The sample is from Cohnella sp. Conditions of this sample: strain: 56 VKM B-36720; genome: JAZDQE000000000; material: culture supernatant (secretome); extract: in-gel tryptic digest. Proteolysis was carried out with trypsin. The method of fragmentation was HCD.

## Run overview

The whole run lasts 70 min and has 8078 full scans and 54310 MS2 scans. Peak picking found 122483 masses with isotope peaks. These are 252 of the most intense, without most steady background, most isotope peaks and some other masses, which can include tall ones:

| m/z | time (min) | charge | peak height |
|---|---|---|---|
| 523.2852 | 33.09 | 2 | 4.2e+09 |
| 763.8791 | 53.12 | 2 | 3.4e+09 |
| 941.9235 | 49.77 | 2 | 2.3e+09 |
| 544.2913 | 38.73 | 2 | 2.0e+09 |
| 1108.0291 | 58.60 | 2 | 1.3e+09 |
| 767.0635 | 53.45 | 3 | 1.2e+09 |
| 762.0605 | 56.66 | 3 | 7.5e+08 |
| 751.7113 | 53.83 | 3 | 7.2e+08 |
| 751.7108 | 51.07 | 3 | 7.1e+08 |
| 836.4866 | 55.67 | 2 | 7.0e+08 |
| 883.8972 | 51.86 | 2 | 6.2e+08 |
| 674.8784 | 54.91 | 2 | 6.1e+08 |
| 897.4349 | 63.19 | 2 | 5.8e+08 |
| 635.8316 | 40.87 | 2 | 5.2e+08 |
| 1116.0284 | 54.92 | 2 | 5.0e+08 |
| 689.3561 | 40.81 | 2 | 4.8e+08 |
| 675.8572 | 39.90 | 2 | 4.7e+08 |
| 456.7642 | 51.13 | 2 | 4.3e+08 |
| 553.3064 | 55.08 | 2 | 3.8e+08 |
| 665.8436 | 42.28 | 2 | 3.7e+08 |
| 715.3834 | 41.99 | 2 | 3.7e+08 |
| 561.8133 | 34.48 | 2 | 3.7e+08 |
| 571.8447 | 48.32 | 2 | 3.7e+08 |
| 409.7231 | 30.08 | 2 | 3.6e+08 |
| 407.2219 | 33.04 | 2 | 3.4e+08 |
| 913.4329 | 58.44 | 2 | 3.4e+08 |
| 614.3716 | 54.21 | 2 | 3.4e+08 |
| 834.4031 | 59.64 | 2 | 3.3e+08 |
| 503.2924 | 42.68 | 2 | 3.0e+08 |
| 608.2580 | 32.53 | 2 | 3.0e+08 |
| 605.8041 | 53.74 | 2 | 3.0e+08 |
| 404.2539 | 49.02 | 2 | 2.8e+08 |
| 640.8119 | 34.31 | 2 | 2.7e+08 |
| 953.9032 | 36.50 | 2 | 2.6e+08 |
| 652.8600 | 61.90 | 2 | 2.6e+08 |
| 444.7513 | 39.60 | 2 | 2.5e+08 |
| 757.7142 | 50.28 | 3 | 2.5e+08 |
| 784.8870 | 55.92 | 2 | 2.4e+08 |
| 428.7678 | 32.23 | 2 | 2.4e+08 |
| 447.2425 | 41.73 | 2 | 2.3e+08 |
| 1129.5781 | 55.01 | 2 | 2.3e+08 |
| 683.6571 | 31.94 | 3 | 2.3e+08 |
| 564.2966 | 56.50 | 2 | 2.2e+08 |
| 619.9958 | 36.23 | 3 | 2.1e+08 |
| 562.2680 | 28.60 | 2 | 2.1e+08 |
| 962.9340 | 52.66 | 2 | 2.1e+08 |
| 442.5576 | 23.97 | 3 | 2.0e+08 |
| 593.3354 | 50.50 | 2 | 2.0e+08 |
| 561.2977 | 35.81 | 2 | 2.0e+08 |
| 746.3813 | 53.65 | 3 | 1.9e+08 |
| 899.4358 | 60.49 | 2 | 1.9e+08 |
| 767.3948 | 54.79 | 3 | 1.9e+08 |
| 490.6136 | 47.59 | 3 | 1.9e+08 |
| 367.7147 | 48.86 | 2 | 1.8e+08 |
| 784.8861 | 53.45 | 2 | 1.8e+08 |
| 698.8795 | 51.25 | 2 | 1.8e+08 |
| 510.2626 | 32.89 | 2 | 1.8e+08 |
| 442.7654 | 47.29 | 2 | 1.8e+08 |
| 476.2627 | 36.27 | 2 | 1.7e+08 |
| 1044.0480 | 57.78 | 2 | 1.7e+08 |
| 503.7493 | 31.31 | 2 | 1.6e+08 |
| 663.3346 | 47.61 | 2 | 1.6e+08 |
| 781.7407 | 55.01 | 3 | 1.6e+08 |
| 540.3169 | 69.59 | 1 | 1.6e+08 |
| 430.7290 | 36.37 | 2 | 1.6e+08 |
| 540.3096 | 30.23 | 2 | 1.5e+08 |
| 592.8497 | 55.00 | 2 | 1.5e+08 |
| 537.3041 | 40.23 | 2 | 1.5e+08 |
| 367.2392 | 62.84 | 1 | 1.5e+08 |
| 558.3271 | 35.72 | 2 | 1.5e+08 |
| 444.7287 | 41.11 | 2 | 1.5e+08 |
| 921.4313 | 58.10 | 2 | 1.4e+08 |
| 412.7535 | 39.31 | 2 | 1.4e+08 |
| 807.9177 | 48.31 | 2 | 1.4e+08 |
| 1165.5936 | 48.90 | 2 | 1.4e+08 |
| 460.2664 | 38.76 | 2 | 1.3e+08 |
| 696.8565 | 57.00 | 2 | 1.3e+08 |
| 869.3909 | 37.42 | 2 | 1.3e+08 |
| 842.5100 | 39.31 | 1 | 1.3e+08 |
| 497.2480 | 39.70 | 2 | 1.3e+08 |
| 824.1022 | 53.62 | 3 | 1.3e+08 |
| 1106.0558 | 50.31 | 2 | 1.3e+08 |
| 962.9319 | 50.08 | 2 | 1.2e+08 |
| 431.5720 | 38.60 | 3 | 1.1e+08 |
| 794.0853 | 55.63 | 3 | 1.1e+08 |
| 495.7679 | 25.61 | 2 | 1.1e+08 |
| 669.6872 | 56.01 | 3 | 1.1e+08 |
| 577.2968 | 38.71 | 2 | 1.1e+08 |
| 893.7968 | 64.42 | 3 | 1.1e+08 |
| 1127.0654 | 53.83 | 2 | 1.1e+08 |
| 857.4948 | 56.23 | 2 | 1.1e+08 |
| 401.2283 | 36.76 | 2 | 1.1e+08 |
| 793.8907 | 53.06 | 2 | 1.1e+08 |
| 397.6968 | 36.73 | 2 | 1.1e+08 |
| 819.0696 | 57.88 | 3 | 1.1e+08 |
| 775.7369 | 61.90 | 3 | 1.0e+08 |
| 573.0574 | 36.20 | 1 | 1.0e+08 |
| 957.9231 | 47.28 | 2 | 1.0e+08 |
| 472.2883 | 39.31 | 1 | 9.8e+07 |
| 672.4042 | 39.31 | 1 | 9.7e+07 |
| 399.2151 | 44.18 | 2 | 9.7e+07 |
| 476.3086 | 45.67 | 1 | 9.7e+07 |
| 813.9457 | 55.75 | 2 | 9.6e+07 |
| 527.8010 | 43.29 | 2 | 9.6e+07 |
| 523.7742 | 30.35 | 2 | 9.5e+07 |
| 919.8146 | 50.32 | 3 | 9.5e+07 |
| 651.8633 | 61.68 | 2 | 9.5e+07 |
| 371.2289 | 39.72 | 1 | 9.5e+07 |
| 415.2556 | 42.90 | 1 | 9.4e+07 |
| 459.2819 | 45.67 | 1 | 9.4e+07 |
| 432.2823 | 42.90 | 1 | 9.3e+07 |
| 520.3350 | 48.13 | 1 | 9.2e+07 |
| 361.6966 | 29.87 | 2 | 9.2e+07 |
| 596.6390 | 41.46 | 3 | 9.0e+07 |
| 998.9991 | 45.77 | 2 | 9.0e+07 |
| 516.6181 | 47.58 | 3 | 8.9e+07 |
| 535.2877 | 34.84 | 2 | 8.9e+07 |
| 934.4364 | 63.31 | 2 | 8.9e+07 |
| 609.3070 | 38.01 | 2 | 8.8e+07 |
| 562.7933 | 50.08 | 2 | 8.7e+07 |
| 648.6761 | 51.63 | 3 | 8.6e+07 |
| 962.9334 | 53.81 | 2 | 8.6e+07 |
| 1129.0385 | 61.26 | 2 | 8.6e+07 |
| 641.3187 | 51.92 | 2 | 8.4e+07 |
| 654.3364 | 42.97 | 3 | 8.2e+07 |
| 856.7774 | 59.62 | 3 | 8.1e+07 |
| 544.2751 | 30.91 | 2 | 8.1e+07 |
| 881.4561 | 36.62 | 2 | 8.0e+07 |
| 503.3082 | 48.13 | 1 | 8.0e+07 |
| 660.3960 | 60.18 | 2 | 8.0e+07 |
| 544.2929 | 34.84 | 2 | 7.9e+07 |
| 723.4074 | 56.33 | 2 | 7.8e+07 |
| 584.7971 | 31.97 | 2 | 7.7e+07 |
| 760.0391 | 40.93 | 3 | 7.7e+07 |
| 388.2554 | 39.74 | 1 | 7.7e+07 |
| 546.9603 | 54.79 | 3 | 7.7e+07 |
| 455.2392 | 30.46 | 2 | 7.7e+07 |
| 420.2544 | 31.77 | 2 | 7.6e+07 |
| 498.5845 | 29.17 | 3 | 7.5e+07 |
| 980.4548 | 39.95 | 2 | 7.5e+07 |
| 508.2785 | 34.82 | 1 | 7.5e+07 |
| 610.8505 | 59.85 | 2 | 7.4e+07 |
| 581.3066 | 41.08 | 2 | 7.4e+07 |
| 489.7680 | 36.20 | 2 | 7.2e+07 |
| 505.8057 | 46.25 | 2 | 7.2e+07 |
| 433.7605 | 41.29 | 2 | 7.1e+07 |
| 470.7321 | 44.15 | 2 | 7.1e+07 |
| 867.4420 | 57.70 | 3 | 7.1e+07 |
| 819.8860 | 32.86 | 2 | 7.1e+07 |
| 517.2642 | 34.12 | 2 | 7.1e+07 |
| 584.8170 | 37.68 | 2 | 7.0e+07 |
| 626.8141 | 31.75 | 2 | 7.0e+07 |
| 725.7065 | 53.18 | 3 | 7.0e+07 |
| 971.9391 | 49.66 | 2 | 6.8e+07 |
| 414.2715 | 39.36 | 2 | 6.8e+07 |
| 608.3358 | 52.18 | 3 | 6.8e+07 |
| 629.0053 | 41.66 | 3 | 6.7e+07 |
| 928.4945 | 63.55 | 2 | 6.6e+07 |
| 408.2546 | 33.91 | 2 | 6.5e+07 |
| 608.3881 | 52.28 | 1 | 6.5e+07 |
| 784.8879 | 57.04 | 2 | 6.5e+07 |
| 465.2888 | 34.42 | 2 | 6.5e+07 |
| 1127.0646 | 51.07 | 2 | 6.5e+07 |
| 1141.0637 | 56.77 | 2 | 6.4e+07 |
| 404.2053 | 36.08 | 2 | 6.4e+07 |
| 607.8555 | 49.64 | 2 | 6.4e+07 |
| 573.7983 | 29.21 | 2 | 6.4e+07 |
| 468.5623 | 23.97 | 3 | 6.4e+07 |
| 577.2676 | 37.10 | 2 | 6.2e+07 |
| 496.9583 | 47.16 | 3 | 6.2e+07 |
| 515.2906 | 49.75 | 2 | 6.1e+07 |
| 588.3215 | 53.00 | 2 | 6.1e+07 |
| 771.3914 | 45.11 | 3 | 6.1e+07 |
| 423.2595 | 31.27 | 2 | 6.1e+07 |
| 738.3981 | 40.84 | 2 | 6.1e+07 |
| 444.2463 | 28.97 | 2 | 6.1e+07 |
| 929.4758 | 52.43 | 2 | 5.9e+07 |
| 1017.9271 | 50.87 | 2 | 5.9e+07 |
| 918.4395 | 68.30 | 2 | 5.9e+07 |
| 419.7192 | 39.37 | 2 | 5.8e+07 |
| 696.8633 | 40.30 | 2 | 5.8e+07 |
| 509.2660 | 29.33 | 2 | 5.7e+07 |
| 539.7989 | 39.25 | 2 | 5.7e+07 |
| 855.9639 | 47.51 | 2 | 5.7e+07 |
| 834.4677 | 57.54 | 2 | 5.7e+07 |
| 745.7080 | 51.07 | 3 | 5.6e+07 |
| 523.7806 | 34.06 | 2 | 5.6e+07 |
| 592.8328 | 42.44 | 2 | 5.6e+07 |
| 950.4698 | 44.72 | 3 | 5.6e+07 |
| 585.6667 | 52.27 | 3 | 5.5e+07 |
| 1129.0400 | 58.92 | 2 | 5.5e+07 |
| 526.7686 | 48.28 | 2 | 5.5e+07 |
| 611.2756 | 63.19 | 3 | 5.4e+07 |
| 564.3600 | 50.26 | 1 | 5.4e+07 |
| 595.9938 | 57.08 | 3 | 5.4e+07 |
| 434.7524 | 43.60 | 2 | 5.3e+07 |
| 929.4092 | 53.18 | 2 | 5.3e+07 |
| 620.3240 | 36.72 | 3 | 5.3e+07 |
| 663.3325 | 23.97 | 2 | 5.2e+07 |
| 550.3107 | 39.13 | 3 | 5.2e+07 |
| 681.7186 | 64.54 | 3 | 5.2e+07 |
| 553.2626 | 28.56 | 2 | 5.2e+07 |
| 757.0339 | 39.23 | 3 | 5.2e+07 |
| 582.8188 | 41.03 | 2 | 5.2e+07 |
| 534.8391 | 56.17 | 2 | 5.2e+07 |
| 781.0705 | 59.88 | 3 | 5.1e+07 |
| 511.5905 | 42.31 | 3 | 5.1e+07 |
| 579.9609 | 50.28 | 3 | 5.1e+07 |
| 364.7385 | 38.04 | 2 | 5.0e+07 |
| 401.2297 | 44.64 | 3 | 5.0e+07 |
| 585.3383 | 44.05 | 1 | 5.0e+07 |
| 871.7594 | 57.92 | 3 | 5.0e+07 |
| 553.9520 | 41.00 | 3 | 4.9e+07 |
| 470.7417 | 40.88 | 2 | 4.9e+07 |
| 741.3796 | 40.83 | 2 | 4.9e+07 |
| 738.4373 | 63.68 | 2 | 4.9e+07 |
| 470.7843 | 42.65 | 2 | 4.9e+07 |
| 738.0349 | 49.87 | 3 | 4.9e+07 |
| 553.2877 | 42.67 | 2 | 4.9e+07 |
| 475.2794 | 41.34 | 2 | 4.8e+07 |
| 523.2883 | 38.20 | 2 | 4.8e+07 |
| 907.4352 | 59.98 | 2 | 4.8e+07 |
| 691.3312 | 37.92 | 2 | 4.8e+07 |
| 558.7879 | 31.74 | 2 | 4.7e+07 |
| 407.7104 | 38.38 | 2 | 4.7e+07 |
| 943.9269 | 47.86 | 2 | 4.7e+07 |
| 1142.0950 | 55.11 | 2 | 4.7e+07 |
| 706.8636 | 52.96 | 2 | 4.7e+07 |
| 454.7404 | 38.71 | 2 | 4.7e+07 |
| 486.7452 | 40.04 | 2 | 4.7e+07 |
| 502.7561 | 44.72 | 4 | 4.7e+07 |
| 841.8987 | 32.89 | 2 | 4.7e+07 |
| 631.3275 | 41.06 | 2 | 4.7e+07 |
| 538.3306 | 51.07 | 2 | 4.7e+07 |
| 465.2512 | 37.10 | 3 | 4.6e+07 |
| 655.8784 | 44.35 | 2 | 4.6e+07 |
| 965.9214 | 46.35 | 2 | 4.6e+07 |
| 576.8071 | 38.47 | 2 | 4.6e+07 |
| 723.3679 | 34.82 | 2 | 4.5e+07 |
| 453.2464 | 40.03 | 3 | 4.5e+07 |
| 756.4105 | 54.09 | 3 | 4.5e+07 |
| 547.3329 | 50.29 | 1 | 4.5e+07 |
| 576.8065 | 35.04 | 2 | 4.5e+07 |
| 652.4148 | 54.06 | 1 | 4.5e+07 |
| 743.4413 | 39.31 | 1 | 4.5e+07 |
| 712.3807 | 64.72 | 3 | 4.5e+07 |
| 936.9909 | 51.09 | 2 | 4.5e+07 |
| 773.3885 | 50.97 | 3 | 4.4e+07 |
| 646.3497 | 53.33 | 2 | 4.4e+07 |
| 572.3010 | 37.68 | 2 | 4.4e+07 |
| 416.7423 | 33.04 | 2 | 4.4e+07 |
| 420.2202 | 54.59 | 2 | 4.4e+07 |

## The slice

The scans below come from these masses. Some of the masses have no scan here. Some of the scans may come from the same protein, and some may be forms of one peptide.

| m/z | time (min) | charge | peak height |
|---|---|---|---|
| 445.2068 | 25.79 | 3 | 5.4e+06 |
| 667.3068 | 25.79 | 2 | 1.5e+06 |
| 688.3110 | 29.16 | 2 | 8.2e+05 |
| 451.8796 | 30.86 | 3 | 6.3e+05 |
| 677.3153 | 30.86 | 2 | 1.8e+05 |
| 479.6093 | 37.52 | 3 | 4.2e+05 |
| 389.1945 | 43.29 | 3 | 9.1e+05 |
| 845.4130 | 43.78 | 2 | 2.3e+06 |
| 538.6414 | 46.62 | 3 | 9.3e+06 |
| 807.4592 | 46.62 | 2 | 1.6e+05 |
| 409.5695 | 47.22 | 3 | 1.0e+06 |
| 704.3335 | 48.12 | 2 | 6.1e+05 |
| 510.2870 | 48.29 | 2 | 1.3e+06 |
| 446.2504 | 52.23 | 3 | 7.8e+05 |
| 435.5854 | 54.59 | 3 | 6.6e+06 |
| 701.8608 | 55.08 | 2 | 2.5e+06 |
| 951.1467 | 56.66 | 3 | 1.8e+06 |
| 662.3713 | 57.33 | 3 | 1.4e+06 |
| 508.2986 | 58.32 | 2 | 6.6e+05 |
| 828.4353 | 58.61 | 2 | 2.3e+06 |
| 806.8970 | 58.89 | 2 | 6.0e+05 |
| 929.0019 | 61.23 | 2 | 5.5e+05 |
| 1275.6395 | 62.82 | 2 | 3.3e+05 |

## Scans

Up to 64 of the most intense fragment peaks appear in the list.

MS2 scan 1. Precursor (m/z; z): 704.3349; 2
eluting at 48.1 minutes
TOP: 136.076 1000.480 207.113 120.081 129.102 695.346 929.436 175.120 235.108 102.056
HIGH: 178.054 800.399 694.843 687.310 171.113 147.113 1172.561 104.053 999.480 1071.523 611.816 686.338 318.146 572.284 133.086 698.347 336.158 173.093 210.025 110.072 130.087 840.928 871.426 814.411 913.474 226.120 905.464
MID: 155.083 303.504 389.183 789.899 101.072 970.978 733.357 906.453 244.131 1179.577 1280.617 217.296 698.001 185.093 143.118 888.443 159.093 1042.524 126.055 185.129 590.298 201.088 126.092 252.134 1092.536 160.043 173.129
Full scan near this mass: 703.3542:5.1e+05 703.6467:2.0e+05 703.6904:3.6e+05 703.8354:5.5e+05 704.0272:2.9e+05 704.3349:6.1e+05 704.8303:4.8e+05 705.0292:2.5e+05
Call: AYTAAEIDFYSR at M+1
Certainty: confident, 99%
From: Aminodeoxyfutalosine synthase (mqnE, A0ABT6TD64, Cohnella hashimotonis)
Labelled peaks:
102.06 → Imm-E
120.08 → Imm-F
136.08 → Imm-Y
175.12 → y1
207.11 → a2
226.12 → internal TAA-H2O
235.11 → b2
244.13 → internal TAA
318.15 → b3-H2O
336.16 → b3
389.18 → b4-H2O
572.28 → y4
687.31 → y5
800.40 → y6
929.44 → y7
1000.48 → y8
1071.52 → y9
1172.56 → y10

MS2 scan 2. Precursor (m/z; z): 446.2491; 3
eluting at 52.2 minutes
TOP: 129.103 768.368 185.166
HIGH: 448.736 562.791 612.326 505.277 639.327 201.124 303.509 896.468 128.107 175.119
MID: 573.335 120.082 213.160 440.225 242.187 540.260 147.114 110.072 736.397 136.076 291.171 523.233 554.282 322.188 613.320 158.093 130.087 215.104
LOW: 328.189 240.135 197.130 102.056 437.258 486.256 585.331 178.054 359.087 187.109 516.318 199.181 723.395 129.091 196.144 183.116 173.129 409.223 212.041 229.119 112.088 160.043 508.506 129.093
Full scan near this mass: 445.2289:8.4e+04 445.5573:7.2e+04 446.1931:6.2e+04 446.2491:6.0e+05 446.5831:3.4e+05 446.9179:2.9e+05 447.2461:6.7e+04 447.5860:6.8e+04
Call: IVDLKEVW(+31.99)FR
Certainty: fairly confident, 90%
From: Translation initiation factor IF-3 (infC, A0ABT6TK21, Cohnella hashimotonis)
Labelled peaks:
102.06 → Imm-E
112.09 → Imm-R-NH3
120.08 → Imm-F
158.09 → y1-NH3
175.12 → y1
185.17 → a2
187.11 → internal VD-CO
201.12 → internal DL-CO
213.16 → b2
215.10 → internal VD
229.12 → internal DL
242.19 → internal LK
322.19 → y2
328.19 → b3
440.23 → y6-NH3^2
448.74 → y6^2
486.26 → internal DLKE
505.28 → y7^2
523.23 → y3-NH3
540.26 → y3
554.28 → y8-NH3^2
562.79 → y8^2
612.33 → y9^2
639.33 → y4
768.37 → y5
896.47 → y6

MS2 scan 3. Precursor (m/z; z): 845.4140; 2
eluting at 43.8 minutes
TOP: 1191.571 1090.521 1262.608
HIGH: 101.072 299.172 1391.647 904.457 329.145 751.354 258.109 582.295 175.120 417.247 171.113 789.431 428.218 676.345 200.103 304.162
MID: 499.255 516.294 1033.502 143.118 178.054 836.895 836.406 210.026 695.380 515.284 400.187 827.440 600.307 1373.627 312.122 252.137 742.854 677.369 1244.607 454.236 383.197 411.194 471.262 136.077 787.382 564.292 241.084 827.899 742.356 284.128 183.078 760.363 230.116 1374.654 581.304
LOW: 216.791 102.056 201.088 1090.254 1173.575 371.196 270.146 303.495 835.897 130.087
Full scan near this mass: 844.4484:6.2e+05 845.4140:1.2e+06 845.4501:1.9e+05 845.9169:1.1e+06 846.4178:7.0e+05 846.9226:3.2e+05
Call: VAQEATGEDLC(+57.02)VIER
Certainty: confident, 99%
From: Translation initiation factor IF-3 (infC, A0ABT6TK21, Cohnella hashimotonis)
Labelled peaks:
101.07 → Imm-Q
102.06 → Imm-E
143.12 → a2
171.11 → b2
175.12 → y1
183.08 → internal EA-H2O
200.10 → internal AQ
201.09 → internal EA
230.12 → internal ATG
258.11 → internal QE
299.17 → b3
304.16 → y2
329.15 → internal AQE
400.19 → internal AQEA
417.25 → y3
428.22 → b4
499.26 → b5
582.30 → b6-H2O
600.31 → b6
676.35 → y5
751.35 → y13-H2O^2
760.36 → y13^2
789.43 → y6
836.41 → parent-H2O^2
836.90 → parent-NH3^2
904.46 → y7
1033.50 → y8
1090.52 → y9
1191.57 → y10
1244.61 → y11-H2O
1262.61 → y11
1391.65 → y12

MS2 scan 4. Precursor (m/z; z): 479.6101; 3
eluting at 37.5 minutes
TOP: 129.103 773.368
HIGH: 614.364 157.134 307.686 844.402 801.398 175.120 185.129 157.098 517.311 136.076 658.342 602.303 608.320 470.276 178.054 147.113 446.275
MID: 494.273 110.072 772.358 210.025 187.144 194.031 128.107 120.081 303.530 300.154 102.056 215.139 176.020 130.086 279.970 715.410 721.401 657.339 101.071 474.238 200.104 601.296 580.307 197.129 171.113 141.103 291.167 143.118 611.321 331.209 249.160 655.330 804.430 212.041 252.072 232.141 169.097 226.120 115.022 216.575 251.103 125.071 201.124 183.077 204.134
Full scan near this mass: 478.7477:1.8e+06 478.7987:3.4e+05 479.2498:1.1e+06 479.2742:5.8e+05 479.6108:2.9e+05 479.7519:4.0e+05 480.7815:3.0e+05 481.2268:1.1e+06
Call: ISHAAGALTPAGITR at M+1
Certainty: confident, 99%
From: Aminodeoxyfutalosine synthase (mqnE, A0ABT6TD64, Cohnella hashimotonis)
Labelled peaks:
110.07 → Imm-H
175.12 → y1
200.10 → internal AAG
201.12 → b2
226.12 → internal PAG
307.69 → y6^2
446.28 → y4
517.31 → y5
608.32 → b7
614.36 → y6
715.41 → y7
721.40 → b8
804.43 → b9-H2O

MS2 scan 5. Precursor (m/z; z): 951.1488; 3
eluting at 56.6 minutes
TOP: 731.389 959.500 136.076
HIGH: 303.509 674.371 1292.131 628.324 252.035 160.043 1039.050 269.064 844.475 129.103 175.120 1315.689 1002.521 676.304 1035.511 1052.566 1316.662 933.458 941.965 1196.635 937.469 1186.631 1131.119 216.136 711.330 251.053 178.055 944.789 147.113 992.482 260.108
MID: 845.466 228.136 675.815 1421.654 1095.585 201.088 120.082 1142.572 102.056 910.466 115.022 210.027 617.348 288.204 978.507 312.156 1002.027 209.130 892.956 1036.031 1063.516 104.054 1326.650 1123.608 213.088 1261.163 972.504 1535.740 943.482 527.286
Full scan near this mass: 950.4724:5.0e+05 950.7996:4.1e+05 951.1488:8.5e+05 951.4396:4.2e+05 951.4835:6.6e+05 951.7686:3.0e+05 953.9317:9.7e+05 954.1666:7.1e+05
Call: EAMQMAIDANLDLVNVAPQAKPPVC(+57.02)R
Certainty: fairly confident, 90%
From: Translation initiation factor IF-3 (infC, A0ABT6TK21, Cohnella hashimotonis)
Labelled peaks:
102.06 → a1
104.05 → Imm-M
175.12 → y1
201.09 → b2
628.32 → y5
1039.05 → y19^2
1052.57 → y9
1095.59 → y20^2
1123.61 → y10
1131.12 → y21^2
1196.64 → y22^2

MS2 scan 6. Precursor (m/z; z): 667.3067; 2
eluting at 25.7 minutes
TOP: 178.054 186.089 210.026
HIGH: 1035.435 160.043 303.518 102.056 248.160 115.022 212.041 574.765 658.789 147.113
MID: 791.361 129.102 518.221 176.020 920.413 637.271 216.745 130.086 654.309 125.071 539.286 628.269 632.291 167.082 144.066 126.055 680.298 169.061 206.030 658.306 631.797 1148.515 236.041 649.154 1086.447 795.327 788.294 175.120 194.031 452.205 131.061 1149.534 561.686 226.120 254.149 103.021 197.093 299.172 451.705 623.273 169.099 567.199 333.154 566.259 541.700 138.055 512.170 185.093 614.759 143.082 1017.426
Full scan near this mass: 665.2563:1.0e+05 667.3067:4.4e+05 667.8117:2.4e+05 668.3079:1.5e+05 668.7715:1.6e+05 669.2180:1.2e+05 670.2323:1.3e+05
Call: ANIDEHDYQTK
Certainty: confident, 99%
From: Translation initiation factor IF-3 (infC, A0ABT6TK21, Cohnella hashimotonis)
Labelled peaks:
102.06 → Imm-E
129.10 → y1-H2O
130.09 → y1-NH3
147.11 → y1
169.06 → b2-NH3
186.09 → b2
248.16 → y2
299.17 → b3
451.71 → y7-H2O^2
452.21 → y7-H2O^2+i
518.22 → y8^2
539.29 → y4
566.26 → y9-NH3^2
574.77 → y9^2
623.27 → y10-NH3^2
654.31 → y5
658.31 → parent-H2O^2
658.79 → parent-NH3^2
680.30 → b6
791.36 → y6
795.33 → b7
920.41 → y7
1017.43 → y8-H2O
1035.44 → y8
1086.45 → b9
1148.52 → y9

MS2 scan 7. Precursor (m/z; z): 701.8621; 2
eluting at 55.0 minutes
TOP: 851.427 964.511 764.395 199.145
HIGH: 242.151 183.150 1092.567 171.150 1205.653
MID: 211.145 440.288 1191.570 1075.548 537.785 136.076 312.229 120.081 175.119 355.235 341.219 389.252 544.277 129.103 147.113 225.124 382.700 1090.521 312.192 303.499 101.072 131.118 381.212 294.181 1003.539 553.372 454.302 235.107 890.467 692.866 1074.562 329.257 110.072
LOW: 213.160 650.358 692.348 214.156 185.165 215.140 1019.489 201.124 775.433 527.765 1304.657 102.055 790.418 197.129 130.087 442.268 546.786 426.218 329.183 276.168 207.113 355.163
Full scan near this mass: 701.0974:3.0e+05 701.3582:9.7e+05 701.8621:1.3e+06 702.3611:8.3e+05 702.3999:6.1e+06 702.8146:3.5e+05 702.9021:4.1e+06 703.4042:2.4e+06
Call: unidentified

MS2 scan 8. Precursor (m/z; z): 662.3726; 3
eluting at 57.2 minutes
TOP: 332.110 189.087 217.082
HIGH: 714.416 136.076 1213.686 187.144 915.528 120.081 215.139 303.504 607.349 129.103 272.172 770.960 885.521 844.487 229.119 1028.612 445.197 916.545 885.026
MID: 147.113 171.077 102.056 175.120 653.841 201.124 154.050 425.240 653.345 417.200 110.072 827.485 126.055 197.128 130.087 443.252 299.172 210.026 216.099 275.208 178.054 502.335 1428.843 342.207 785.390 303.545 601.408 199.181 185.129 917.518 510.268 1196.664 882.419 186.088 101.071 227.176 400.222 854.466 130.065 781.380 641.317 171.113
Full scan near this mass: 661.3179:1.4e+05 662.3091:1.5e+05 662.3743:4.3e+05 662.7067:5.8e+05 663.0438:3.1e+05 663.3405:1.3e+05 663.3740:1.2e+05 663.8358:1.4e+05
Call: SEDLLTIGQLANEVNLKK
Certainty: confident, 99%
From: Aminodeoxyfutalosine synthase (mqnE, A0ABT6TD64, Cohnella hashimotonis)
Labelled peaks:
101.07 → Imm-Q
102.06 → Imm-E
129.10 → y1-H2O
130.09 → y1-NH3
147.11 → y1
171.11 → internal IG
185.13 → internal LA
186.09 → internal GQ
187.14 → internal LT-CO
189.09 → a2
197.13 → internal LT-H2O
199.18 → internal LL-CO
201.12 → internal DL-CO
215.14 → internal LT
217.08 → b2
227.18 → internal LL
229.12 → internal DL
275.21 → y2
299.17 → internal IGQ
332.11 → b3
400.22 → internal TIGQ
417.20 → a4
443.25 → internal DLLT
445.20 → b4
502.34 → y4
601.41 → y5
607.35 → y11^2
641.32 → b6-H2O
714.42 → y13^2
770.96 → y14^2
844.49 → y7
885.03 → y16^2
885.52 → y16^2+i
915.53 → y8
1028.61 → y9
1196.66 → y11-NH3
1213.69 → y11

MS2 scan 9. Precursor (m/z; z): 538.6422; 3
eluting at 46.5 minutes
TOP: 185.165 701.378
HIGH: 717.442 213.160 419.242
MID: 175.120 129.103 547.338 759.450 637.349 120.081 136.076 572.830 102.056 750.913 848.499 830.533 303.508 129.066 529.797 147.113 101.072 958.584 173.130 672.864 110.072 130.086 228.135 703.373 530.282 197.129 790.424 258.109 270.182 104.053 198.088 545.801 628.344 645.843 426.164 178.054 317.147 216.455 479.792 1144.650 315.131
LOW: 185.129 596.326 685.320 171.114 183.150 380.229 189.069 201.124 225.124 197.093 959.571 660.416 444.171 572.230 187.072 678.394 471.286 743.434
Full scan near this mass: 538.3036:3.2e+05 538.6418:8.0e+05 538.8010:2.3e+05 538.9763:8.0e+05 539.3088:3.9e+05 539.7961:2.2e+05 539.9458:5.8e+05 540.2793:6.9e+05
Call: LVGAEGEQIGIKPFR
Certainty: confident, 99%
From: Translation initiation factor IF-3 (infC, A0ABT6TK21, Cohnella hashimotonis)
Labelled peaks:
101.07 → Imm-Q
102.06 → Imm-E
120.08 → Imm-F
129.07 → internal GA
171.11 → internal IG
175.12 → y1
185.17 → a2
187.07 → internal EG
213.16 → b2
228.14 → internal VGA
258.11 → internal EQ
270.18 → b3
315.13 → internal GEQ
419.24 → y3
444.17 → internal EGEQ
471.29 → y8-NH3^2
479.79 → y8^2
547.34 → y4
572.83 → y10^2
628.34 → y11-H2O^2
637.35 → y11^2
660.42 → y5
672.86 → y12^2
701.38 → y13^2
717.44 → y6
750.91 → y14^2
830.53 → y7
958.58 → y8
1144.65 → y10

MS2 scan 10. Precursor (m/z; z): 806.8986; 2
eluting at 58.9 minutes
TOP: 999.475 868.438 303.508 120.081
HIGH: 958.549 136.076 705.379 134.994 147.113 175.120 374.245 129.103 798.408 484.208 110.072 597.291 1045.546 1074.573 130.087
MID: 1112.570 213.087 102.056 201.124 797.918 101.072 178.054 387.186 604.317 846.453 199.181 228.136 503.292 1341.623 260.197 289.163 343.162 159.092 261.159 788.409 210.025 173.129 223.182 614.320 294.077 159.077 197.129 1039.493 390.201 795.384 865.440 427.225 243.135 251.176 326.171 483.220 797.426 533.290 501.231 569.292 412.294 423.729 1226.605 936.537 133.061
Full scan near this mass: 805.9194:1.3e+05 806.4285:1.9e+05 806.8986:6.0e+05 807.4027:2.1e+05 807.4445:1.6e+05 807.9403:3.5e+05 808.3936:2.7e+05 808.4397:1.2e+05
Call: TGLDNLMYTAMLNR
Certainty: confident, 99%
From: ABC transporter ATP-binding protein (KB449_10515, A0ABT6TGG3, Cohnella hashimotonis)
Labelled peaks:
136.08 → Imm-Y
159.08 → b2
175.12 → y1
289.16 → y2
343.16 → internal LDN
387.19 → b4
483.22 → b5-H2O
484.21 → b5-NH3
501.23 → b5
533.29 → y4
597.29 → b6-NH3
604.32 → y5
614.32 → b6
705.38 → y6
868.44 → y7
999.48 → y8
1112.57 → y9
1226.61 → y10
1341.62 → y11

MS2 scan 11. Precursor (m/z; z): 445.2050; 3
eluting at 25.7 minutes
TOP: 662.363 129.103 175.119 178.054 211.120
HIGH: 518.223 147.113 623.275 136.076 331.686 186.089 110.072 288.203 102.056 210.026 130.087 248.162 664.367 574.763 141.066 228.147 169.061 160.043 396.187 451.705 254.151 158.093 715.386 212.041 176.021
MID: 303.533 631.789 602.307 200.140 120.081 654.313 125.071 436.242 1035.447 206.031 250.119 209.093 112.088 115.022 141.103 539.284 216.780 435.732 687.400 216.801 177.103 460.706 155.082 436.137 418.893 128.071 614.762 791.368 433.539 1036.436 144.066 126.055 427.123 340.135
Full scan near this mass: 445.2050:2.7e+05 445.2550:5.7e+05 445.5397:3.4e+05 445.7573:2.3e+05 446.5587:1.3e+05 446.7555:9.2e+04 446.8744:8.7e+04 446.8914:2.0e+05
The same neutral mass as scan 6, in a different charge state and at about the same time. The peaks in common include that scan's y1, y2, y4, y5, y6, y8, y8^2 and y9^2.
Call: ANIDEHDYQTK
Certainty: confident, 99%
From: Translation initiation factor IF-3 (infC, A0ABT6TK21, Cohnella hashimotonis)
Labelled peaks:
102.06 → Imm-E
110.07 → Imm-H
129.10 → y1-H2O
130.09 → y1-NH3
136.08 → Imm-Y
147.11 → y1
158.09 → a2
169.06 → b2-NH3
186.09 → b2
248.16 → y2
396.19 → y6^2
451.71 → y7-H2O^2
460.71 → y7^2
518.22 → y8^2
539.28 → y4
574.76 → y9^2
623.28 → y10-NH3^2
631.79 → y10^2
654.31 → y5
791.37 → y6
1035.45 → y8

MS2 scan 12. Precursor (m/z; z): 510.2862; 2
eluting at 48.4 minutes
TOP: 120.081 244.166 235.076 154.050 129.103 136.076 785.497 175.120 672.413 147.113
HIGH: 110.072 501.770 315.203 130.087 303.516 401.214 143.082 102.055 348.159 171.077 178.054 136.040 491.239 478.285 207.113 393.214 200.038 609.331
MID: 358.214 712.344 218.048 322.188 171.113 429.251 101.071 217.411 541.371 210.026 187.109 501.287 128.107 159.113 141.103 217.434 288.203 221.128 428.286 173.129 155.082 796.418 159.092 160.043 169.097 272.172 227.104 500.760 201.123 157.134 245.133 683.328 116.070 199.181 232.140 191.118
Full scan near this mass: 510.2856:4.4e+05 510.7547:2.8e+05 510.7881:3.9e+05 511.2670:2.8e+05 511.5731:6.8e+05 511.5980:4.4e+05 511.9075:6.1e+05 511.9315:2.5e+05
Call: SM(+15.99)IMILAPK
Certainty: confident, 99%
From: Translation initiation factor IF-3 (infC, A0ABT6TK21, Cohnella hashimotonis)
Labelled peaks:
129.10 → y1-H2O
130.09 → y1-NH3
147.11 → y1
171.08 → b2-CH4SO
235.08 → b2
244.17 → y2
315.20 → y3
348.16 → b3
358.21 → internal IMI
428.29 → y4
429.25 → internal MILA
478.29 → parent-CH4SO^2
501.77 → parent-NH3^2
541.37 → y5
672.41 → y6
785.50 → y7

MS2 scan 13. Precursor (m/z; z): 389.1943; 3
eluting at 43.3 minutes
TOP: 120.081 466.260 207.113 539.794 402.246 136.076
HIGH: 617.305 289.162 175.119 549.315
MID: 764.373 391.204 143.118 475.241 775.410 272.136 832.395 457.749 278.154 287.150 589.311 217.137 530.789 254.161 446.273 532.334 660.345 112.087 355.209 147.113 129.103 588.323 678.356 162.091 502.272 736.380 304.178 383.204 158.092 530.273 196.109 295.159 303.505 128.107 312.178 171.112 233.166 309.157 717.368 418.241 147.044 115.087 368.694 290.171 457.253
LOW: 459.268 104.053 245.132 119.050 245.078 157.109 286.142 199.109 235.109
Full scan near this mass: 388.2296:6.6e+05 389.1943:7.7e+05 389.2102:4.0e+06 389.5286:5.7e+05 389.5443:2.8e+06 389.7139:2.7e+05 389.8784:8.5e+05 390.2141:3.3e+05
Call: YGLDEIYHR
Certainty: fairly confident, 90%
From: ABC transporter ATP-binding protein (KB449_10515, A0ABT6TGG3, Cohnella hashimotonis)
Labelled peaks:
112.09 → Imm-R-NH3
136.08 → Imm-Y
157.11 → y1-H2O
158.09 → y1-NH3
175.12 → y1
312.18 → y2
475.24 → y3
588.32 → y4
717.37 → y5
832.40 → y6
Another precursor seems to contribute: SFRPEFLNR (3+, m/z 389.21): b2 235.11, y2 289.16, y3 402.25, y4 549.32, b5 617.31, y5 678.36, b6 764.37, y6 775.41

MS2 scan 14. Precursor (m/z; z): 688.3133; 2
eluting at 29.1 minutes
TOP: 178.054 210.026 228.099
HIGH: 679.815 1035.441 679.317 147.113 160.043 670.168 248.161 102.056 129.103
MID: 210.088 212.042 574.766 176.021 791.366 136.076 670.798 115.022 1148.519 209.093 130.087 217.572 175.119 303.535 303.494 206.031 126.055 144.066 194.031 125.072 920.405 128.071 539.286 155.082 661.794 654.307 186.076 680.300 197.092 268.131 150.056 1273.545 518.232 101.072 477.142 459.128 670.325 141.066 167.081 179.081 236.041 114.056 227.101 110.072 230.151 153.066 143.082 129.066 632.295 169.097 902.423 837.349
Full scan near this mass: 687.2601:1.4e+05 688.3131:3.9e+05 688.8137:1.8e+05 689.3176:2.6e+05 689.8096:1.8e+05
Compared with scan 6, this peptide measures about 42.01 Da heavier. The peaks in common include scan 6's y4, y5, y6, y7, y8, y8^2, y9 and y9^2. Moved by the same mass: that scan's b2 to 228.10, b7 to 837.35.
Call: (+42.01)-ANIDEHDYQTK
Certainty: leaning, 80%
From: Translation initiation factor IF-3 (infC, A0ABT6TK21, Cohnella hashimotonis), if the peptide is right
Labelled peaks:
101.07 → Imm-Q
102.06 → Imm-E
110.07 → Imm-H
114.06 → b1
129.10 → y1-H2O
130.09 → y1-NH3
136.08 → Imm-Y
147.11 → y1
210.09 → b2-H2O
228.10 → b2
230.15 → y2-H2O
248.16 → y2
518.23 → y8^2
539.29 → y4
574.77 → y9^2
654.31 → y5
679.32 → parent-H2O^2
679.82 → parent-H2O^2+i
791.37 → y6
837.35 → b7
920.41 → y7
1035.44 → y8
1148.52 → y9

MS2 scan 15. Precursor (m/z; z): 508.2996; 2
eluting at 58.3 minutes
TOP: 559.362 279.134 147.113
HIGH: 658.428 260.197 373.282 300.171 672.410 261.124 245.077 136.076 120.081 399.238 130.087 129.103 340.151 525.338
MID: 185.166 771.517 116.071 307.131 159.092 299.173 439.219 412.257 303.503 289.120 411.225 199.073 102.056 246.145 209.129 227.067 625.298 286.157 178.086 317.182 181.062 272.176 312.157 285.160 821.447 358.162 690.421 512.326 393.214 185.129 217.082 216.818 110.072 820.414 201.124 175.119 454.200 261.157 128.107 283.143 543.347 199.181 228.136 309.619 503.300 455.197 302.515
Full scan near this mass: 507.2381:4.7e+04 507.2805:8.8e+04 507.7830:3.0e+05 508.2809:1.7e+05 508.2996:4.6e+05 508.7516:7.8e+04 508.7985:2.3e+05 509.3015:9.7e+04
Call: EDLVWLIK
Certainty: confident, 98%
From: Aminodeoxyfutalosine synthase (mqnE, A0ABT6TD64, Cohnella hashimotonis)
Labelled peaks:
102.06 → a1
129.10 → y1-H2O
130.09 → y1-NH3
147.11 → y1
159.09 → Imm-W
217.08 → a2
227.07 → b2-H2O
245.08 → b2
260.20 → y2
340.15 → b3-H2O
358.16 → b3
373.28 → y3
399.24 → internal LVW
439.22 → b4-H2O
512.33 → internal LVWL
559.36 → y4
625.30 → b5-H2O
658.43 → y5
771.52 → y6

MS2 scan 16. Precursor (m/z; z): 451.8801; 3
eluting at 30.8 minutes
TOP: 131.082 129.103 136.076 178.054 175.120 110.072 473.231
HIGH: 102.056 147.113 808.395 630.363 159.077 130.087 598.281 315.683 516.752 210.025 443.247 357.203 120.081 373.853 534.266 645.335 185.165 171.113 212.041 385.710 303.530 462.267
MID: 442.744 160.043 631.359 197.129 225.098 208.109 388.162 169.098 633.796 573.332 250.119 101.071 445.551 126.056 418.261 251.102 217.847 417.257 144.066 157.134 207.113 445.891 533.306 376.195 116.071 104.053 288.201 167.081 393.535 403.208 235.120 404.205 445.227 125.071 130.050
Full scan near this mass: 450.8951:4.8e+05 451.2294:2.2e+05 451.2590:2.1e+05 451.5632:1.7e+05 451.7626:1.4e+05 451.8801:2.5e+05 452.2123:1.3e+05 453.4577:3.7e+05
Call: SAYSHYEINNR
Certainty: confident, 99%
From: Transcriptional regulator (DFP98_10916, A0A3D9JU18, Cohnella phaseoli)
Labelled peaks:
102.06 → Imm-E
110.07 → Imm-H
131.08 → a2
136.08 → Imm-Y
159.08 → b2
175.12 → y1
388.16 → internal YSH
403.21 → y3
473.23 → y7^2
516.75 → y8^2
598.28 → y9^2
633.80 → y10^2
645.34 → y5
808.40 → y6

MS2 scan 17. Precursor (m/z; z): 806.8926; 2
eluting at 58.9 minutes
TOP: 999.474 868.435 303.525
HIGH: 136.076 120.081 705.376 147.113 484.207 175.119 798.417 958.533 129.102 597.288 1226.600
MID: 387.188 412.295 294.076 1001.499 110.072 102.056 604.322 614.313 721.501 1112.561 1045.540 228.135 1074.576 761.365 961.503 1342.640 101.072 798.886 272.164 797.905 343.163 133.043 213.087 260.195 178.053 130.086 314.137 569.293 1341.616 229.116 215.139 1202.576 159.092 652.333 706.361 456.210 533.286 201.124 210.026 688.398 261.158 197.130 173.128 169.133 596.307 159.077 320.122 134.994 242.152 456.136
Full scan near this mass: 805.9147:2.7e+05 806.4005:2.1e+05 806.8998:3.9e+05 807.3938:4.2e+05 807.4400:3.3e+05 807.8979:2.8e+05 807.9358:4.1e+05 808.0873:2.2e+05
The same precursor as scan 10 and at about the same time. Shared peaks include scan 10's y4, y5, y6, y7, y8, y9, y10 and y11.
Call: TGLDNLMYTAMLNR
Certainty: fairly confident, 90%
From: ABC transporter ATP-binding protein (KB449_10515, A0ABT6TGG3, Cohnella hashimotonis)
Labelled peaks:
136.08 → Imm-Y
159.08 → b2
175.12 → y1
201.12 → internal LD-CO
228.14 → internal NL
229.12 → internal LD
272.16 → b3
343.16 → internal LDN
387.19 → b4
484.21 → b5-NH3
533.29 → y4
596.31 → b6-H2O
597.29 → b6-NH3
604.32 → y5
614.31 → b6
705.38 → y6
868.44 → y7
999.47 → y8
1112.56 → y9
1226.60 → y10
1341.62 → y11

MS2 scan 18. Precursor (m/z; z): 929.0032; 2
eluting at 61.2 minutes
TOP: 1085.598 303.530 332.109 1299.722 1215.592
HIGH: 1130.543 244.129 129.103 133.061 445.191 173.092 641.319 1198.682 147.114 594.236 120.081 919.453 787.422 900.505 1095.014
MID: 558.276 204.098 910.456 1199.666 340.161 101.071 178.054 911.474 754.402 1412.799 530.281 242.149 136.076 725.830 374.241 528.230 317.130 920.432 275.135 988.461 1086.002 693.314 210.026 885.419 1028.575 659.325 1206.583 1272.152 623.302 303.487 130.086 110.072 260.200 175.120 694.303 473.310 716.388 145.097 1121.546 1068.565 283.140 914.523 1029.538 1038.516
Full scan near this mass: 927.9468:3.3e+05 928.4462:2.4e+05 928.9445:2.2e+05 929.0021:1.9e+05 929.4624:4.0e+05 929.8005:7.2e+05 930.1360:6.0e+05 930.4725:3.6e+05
Against scan 8, the neutral mass is about 128.10 Da lighter. Recurring here: scan 8's b3, b4 and y1. Shifted by that mass: scan 8's y4 to 374.24 (y3 here), y5 to 473.31 (y4 here), y7 to 716.39 (y6 here), y8 to 787.42 (y7 here), y9 to 900.51 (y8 here).
Call: SEDLLTIGQLANEVNLK
Certainty: confident, 99%
From: Aminodeoxyfutalosine synthase (mqnE, A0ABT6TD64, Cohnella hashimotonis)
Labelled peaks:
101.07 → Imm-Q
129.10 → y1-H2O
130.09 → y1-NH3
147.11 → y1
260.20 → y2
332.11 → b3
374.24 → y3
445.19 → b4
473.31 → y4
530.28 → a5
558.28 → b5
641.32 → b6-H2O
659.33 → b6
716.39 → y6
754.40 → b7-H2O
787.42 → y7
900.51 → y8
1028.58 → y9
1068.57 → y10-NH3
1085.60 → y10
1198.68 → y11
1299.72 → y12
1412.80 → y13

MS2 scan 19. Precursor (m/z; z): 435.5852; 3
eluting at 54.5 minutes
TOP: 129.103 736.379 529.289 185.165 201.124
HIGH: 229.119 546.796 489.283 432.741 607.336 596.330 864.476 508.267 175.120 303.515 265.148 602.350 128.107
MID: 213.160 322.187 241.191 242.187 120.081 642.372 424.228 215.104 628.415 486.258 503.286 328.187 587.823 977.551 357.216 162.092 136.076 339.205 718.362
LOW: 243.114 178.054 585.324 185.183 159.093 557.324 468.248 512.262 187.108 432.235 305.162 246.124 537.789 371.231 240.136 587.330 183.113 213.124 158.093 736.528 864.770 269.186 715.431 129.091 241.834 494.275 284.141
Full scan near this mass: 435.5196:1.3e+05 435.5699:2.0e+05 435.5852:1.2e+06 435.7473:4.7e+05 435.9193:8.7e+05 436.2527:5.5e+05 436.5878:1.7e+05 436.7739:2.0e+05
Compared with scan 2, the neutral mass is about 31.99 Da lighter. Recurring here: scan 2's b2, b3, y1 and y2. Moved by the same mass, divided by the ion's charge: that scan's y3 to 508.27, y4 to 607.34, y5 to 736.38, y6 to 864.48, y6^2 to 432.74.
Call: IVDLKEVWFR
Certainty: confident, 99%
From: Translation initiation factor IF-3 (infC, A0ABT6TK21, Cohnella hashimotonis)
Labelled peaks:
120.08 → Imm-F
158.09 → y1-NH3
159.09 → Imm-W
175.12 → y1
185.17 → a2
187.11 → internal VD-CO
201.12 → internal DL-CO
213.16 → b2
215.10 → internal VD
229.12 → internal DL
242.19 → internal LK
246.12 → y3-NH3^2
305.16 → y2-NH3
322.19 → y2
328.19 → b3
357.22 → internal DLK
371.23 → internal LKE
424.23 → y6-NH3^2
432.74 → y6^2
486.26 → internal DLKE
489.28 → y7^2
508.27 → y3
537.79 → y8-H2O^2
546.80 → y8^2
587.33 → y9-H2O^2
587.82 → y9-NH3^2
596.33 → y9^2
607.34 → y4
718.36 → y5-H2O
736.38 → y5
864.48 → y6
977.55 → y7

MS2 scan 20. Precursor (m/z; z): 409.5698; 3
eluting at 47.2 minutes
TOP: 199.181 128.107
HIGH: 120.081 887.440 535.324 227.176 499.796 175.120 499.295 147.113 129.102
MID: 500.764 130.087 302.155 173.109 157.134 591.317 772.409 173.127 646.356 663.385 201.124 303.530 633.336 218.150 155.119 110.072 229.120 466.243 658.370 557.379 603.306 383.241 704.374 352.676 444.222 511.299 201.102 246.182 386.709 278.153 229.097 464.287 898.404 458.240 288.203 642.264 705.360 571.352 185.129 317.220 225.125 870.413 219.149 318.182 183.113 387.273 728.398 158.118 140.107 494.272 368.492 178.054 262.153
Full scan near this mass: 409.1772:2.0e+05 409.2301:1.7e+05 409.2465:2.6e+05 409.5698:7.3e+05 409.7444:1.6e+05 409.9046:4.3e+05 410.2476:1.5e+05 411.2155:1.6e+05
Call: LLLDNFQHVK
Certainty: confident, 99%
From: Aminodeoxyfutalosine synthase (mqnE, A0ABT6TD64, Cohnella hashimotonis)
Labelled peaks:
110.07 → Imm-H
120.08 → Imm-F
129.10 → y1-H2O
130.09 → y1-NH3
147.11 → y1
199.18 → a2
227.18 → b2
246.18 → y2
383.24 → y3
386.71 → y6^2
444.22 → y7^2
494.27 → y4-NH3
500.76 → y8^2
511.30 → y4
658.37 → y5
772.41 → y6
870.41 → y7-NH3
887.44 → y7

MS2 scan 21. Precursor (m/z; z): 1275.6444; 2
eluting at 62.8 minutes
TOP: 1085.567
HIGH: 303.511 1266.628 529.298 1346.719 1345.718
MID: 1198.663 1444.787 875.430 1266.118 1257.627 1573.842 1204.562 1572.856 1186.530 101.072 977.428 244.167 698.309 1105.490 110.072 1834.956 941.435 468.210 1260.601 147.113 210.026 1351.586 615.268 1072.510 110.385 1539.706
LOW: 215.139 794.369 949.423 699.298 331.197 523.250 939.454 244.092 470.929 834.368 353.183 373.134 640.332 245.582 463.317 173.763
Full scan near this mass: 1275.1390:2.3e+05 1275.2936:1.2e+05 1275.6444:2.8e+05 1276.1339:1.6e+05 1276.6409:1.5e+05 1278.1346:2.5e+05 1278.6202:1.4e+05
Call: ELQDETGGFQVFIPLSMQPTSPK at M+1
Certainty: confident, 99%
From: Aminodeoxyfutalosine synthase (mqnE, A0ABT6TD64, Cohnella hashimotonis)
Labelled peaks:
101.07 → Imm-Q
147.11 → y1
215.14 → a2
244.09 → internal QD
244.17 → y2
331.20 → y3
353.18 → b3-H2O
373.13 → internal QDE
468.21 → b4-H2O
529.30 → y5
615.27 → b5
640.33 → y6-NH3
698.31 → b6-H2O
875.43 → y8
977.43 → b9
1085.57 → y10
1105.49 → b10
1186.53 → b11-H2O
1198.66 → y11
1204.56 → b11
1266.12 → parent-H2O^2
1266.63 → parent-NH3^2
1345.72 → y12
1346.72 → y12+i
1444.79 → y13
1572.86 → y14

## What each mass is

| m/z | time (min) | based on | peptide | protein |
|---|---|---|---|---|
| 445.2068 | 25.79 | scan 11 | ANIDEHDYQTK | infC |
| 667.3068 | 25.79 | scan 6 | ANIDEHDYQTK | infC |
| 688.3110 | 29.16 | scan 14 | (+42.01)-ANIDEHDYQTK (uncertain) | infC, if the peptide is right |
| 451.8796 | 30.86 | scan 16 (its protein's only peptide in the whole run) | SAYSHYEINNR | Transcriptional regulator (A0A3D9JU18) (rests on one peptide) |
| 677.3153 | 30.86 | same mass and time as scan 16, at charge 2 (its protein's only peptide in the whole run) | SAYSHYEINNR | Transcriptional regulator (A0A3D9JU18) (rests on one peptide) |
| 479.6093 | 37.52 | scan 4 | ISHAAGALTPAGITR at M+1 | mqnE |
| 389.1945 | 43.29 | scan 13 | YGLDEIYHR | ABC transporter ATP-binding protein (A0ABT6TGG3) |
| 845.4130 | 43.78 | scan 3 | VAQEATGEDLC(+57.02)VIER | infC |
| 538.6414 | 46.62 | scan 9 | LVGAEGEQIGIKPFR | infC |
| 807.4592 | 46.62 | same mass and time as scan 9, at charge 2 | LVGAEGEQIGIKPFR | infC |
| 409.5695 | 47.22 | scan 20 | LLLDNFQHVK | mqnE |
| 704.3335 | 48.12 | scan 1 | AYTAAEIDFYSR at M+1 | mqnE |
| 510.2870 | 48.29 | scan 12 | SM(+15.99)IMILAPK | infC |
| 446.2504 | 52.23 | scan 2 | IVDLKEVW(+31.99)FR | infC |
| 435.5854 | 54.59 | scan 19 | IVDLKEVWFR | infC |
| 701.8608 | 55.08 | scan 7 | not assigned | - |
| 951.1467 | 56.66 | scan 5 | EAMQMAIDANLDLVNVAPQAKPPVC(+57.02)R | infC |
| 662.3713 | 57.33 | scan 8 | SEDLLTIGQLANEVNLKK | mqnE |
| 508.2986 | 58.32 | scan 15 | EDLVWLIK | mqnE |
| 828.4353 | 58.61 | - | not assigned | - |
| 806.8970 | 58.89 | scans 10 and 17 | TGLDNLMYTAMLNR | ABC transporter ATP-binding protein (A0ABT6TGG3) |
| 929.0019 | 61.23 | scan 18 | SEDLLTIGQLANEVNLK | mqnE |
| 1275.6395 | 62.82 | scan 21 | ELQDETGGFQVFIPLSMQPTSPK at M+1 | mqnE |

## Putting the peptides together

- Scans 1, 4, 8, 15, 18, 20 and 21: 7 peptides of Aminodeoxyfutalosine synthase (mqnE, A0ABT6TD64, Cohnella hashimotonis). These scans cover residues 36-53, 146-157, 242-264, 285-294 and 325-347 of its 367 residues.
- Scans 2, 3, 5, 6, 9, 11, 12 and 19: 6 peptides of Translation initiation factor IF-3 (infC, A0ABT6TK21, Cohnella hashimotonis). These scans cover residues 12-52, 76-96, 134-148 and 156-164 of its 167 residues. Scan 14 may belong here too.
- Scans 10, 13 and 17: 2 peptides of ABC transporter ATP-binding protein (KB449_10515, A0ABT6TGG3, Cohnella hashimotonis). These scans cover residues 94-107 and 311-319 of its 331 residues.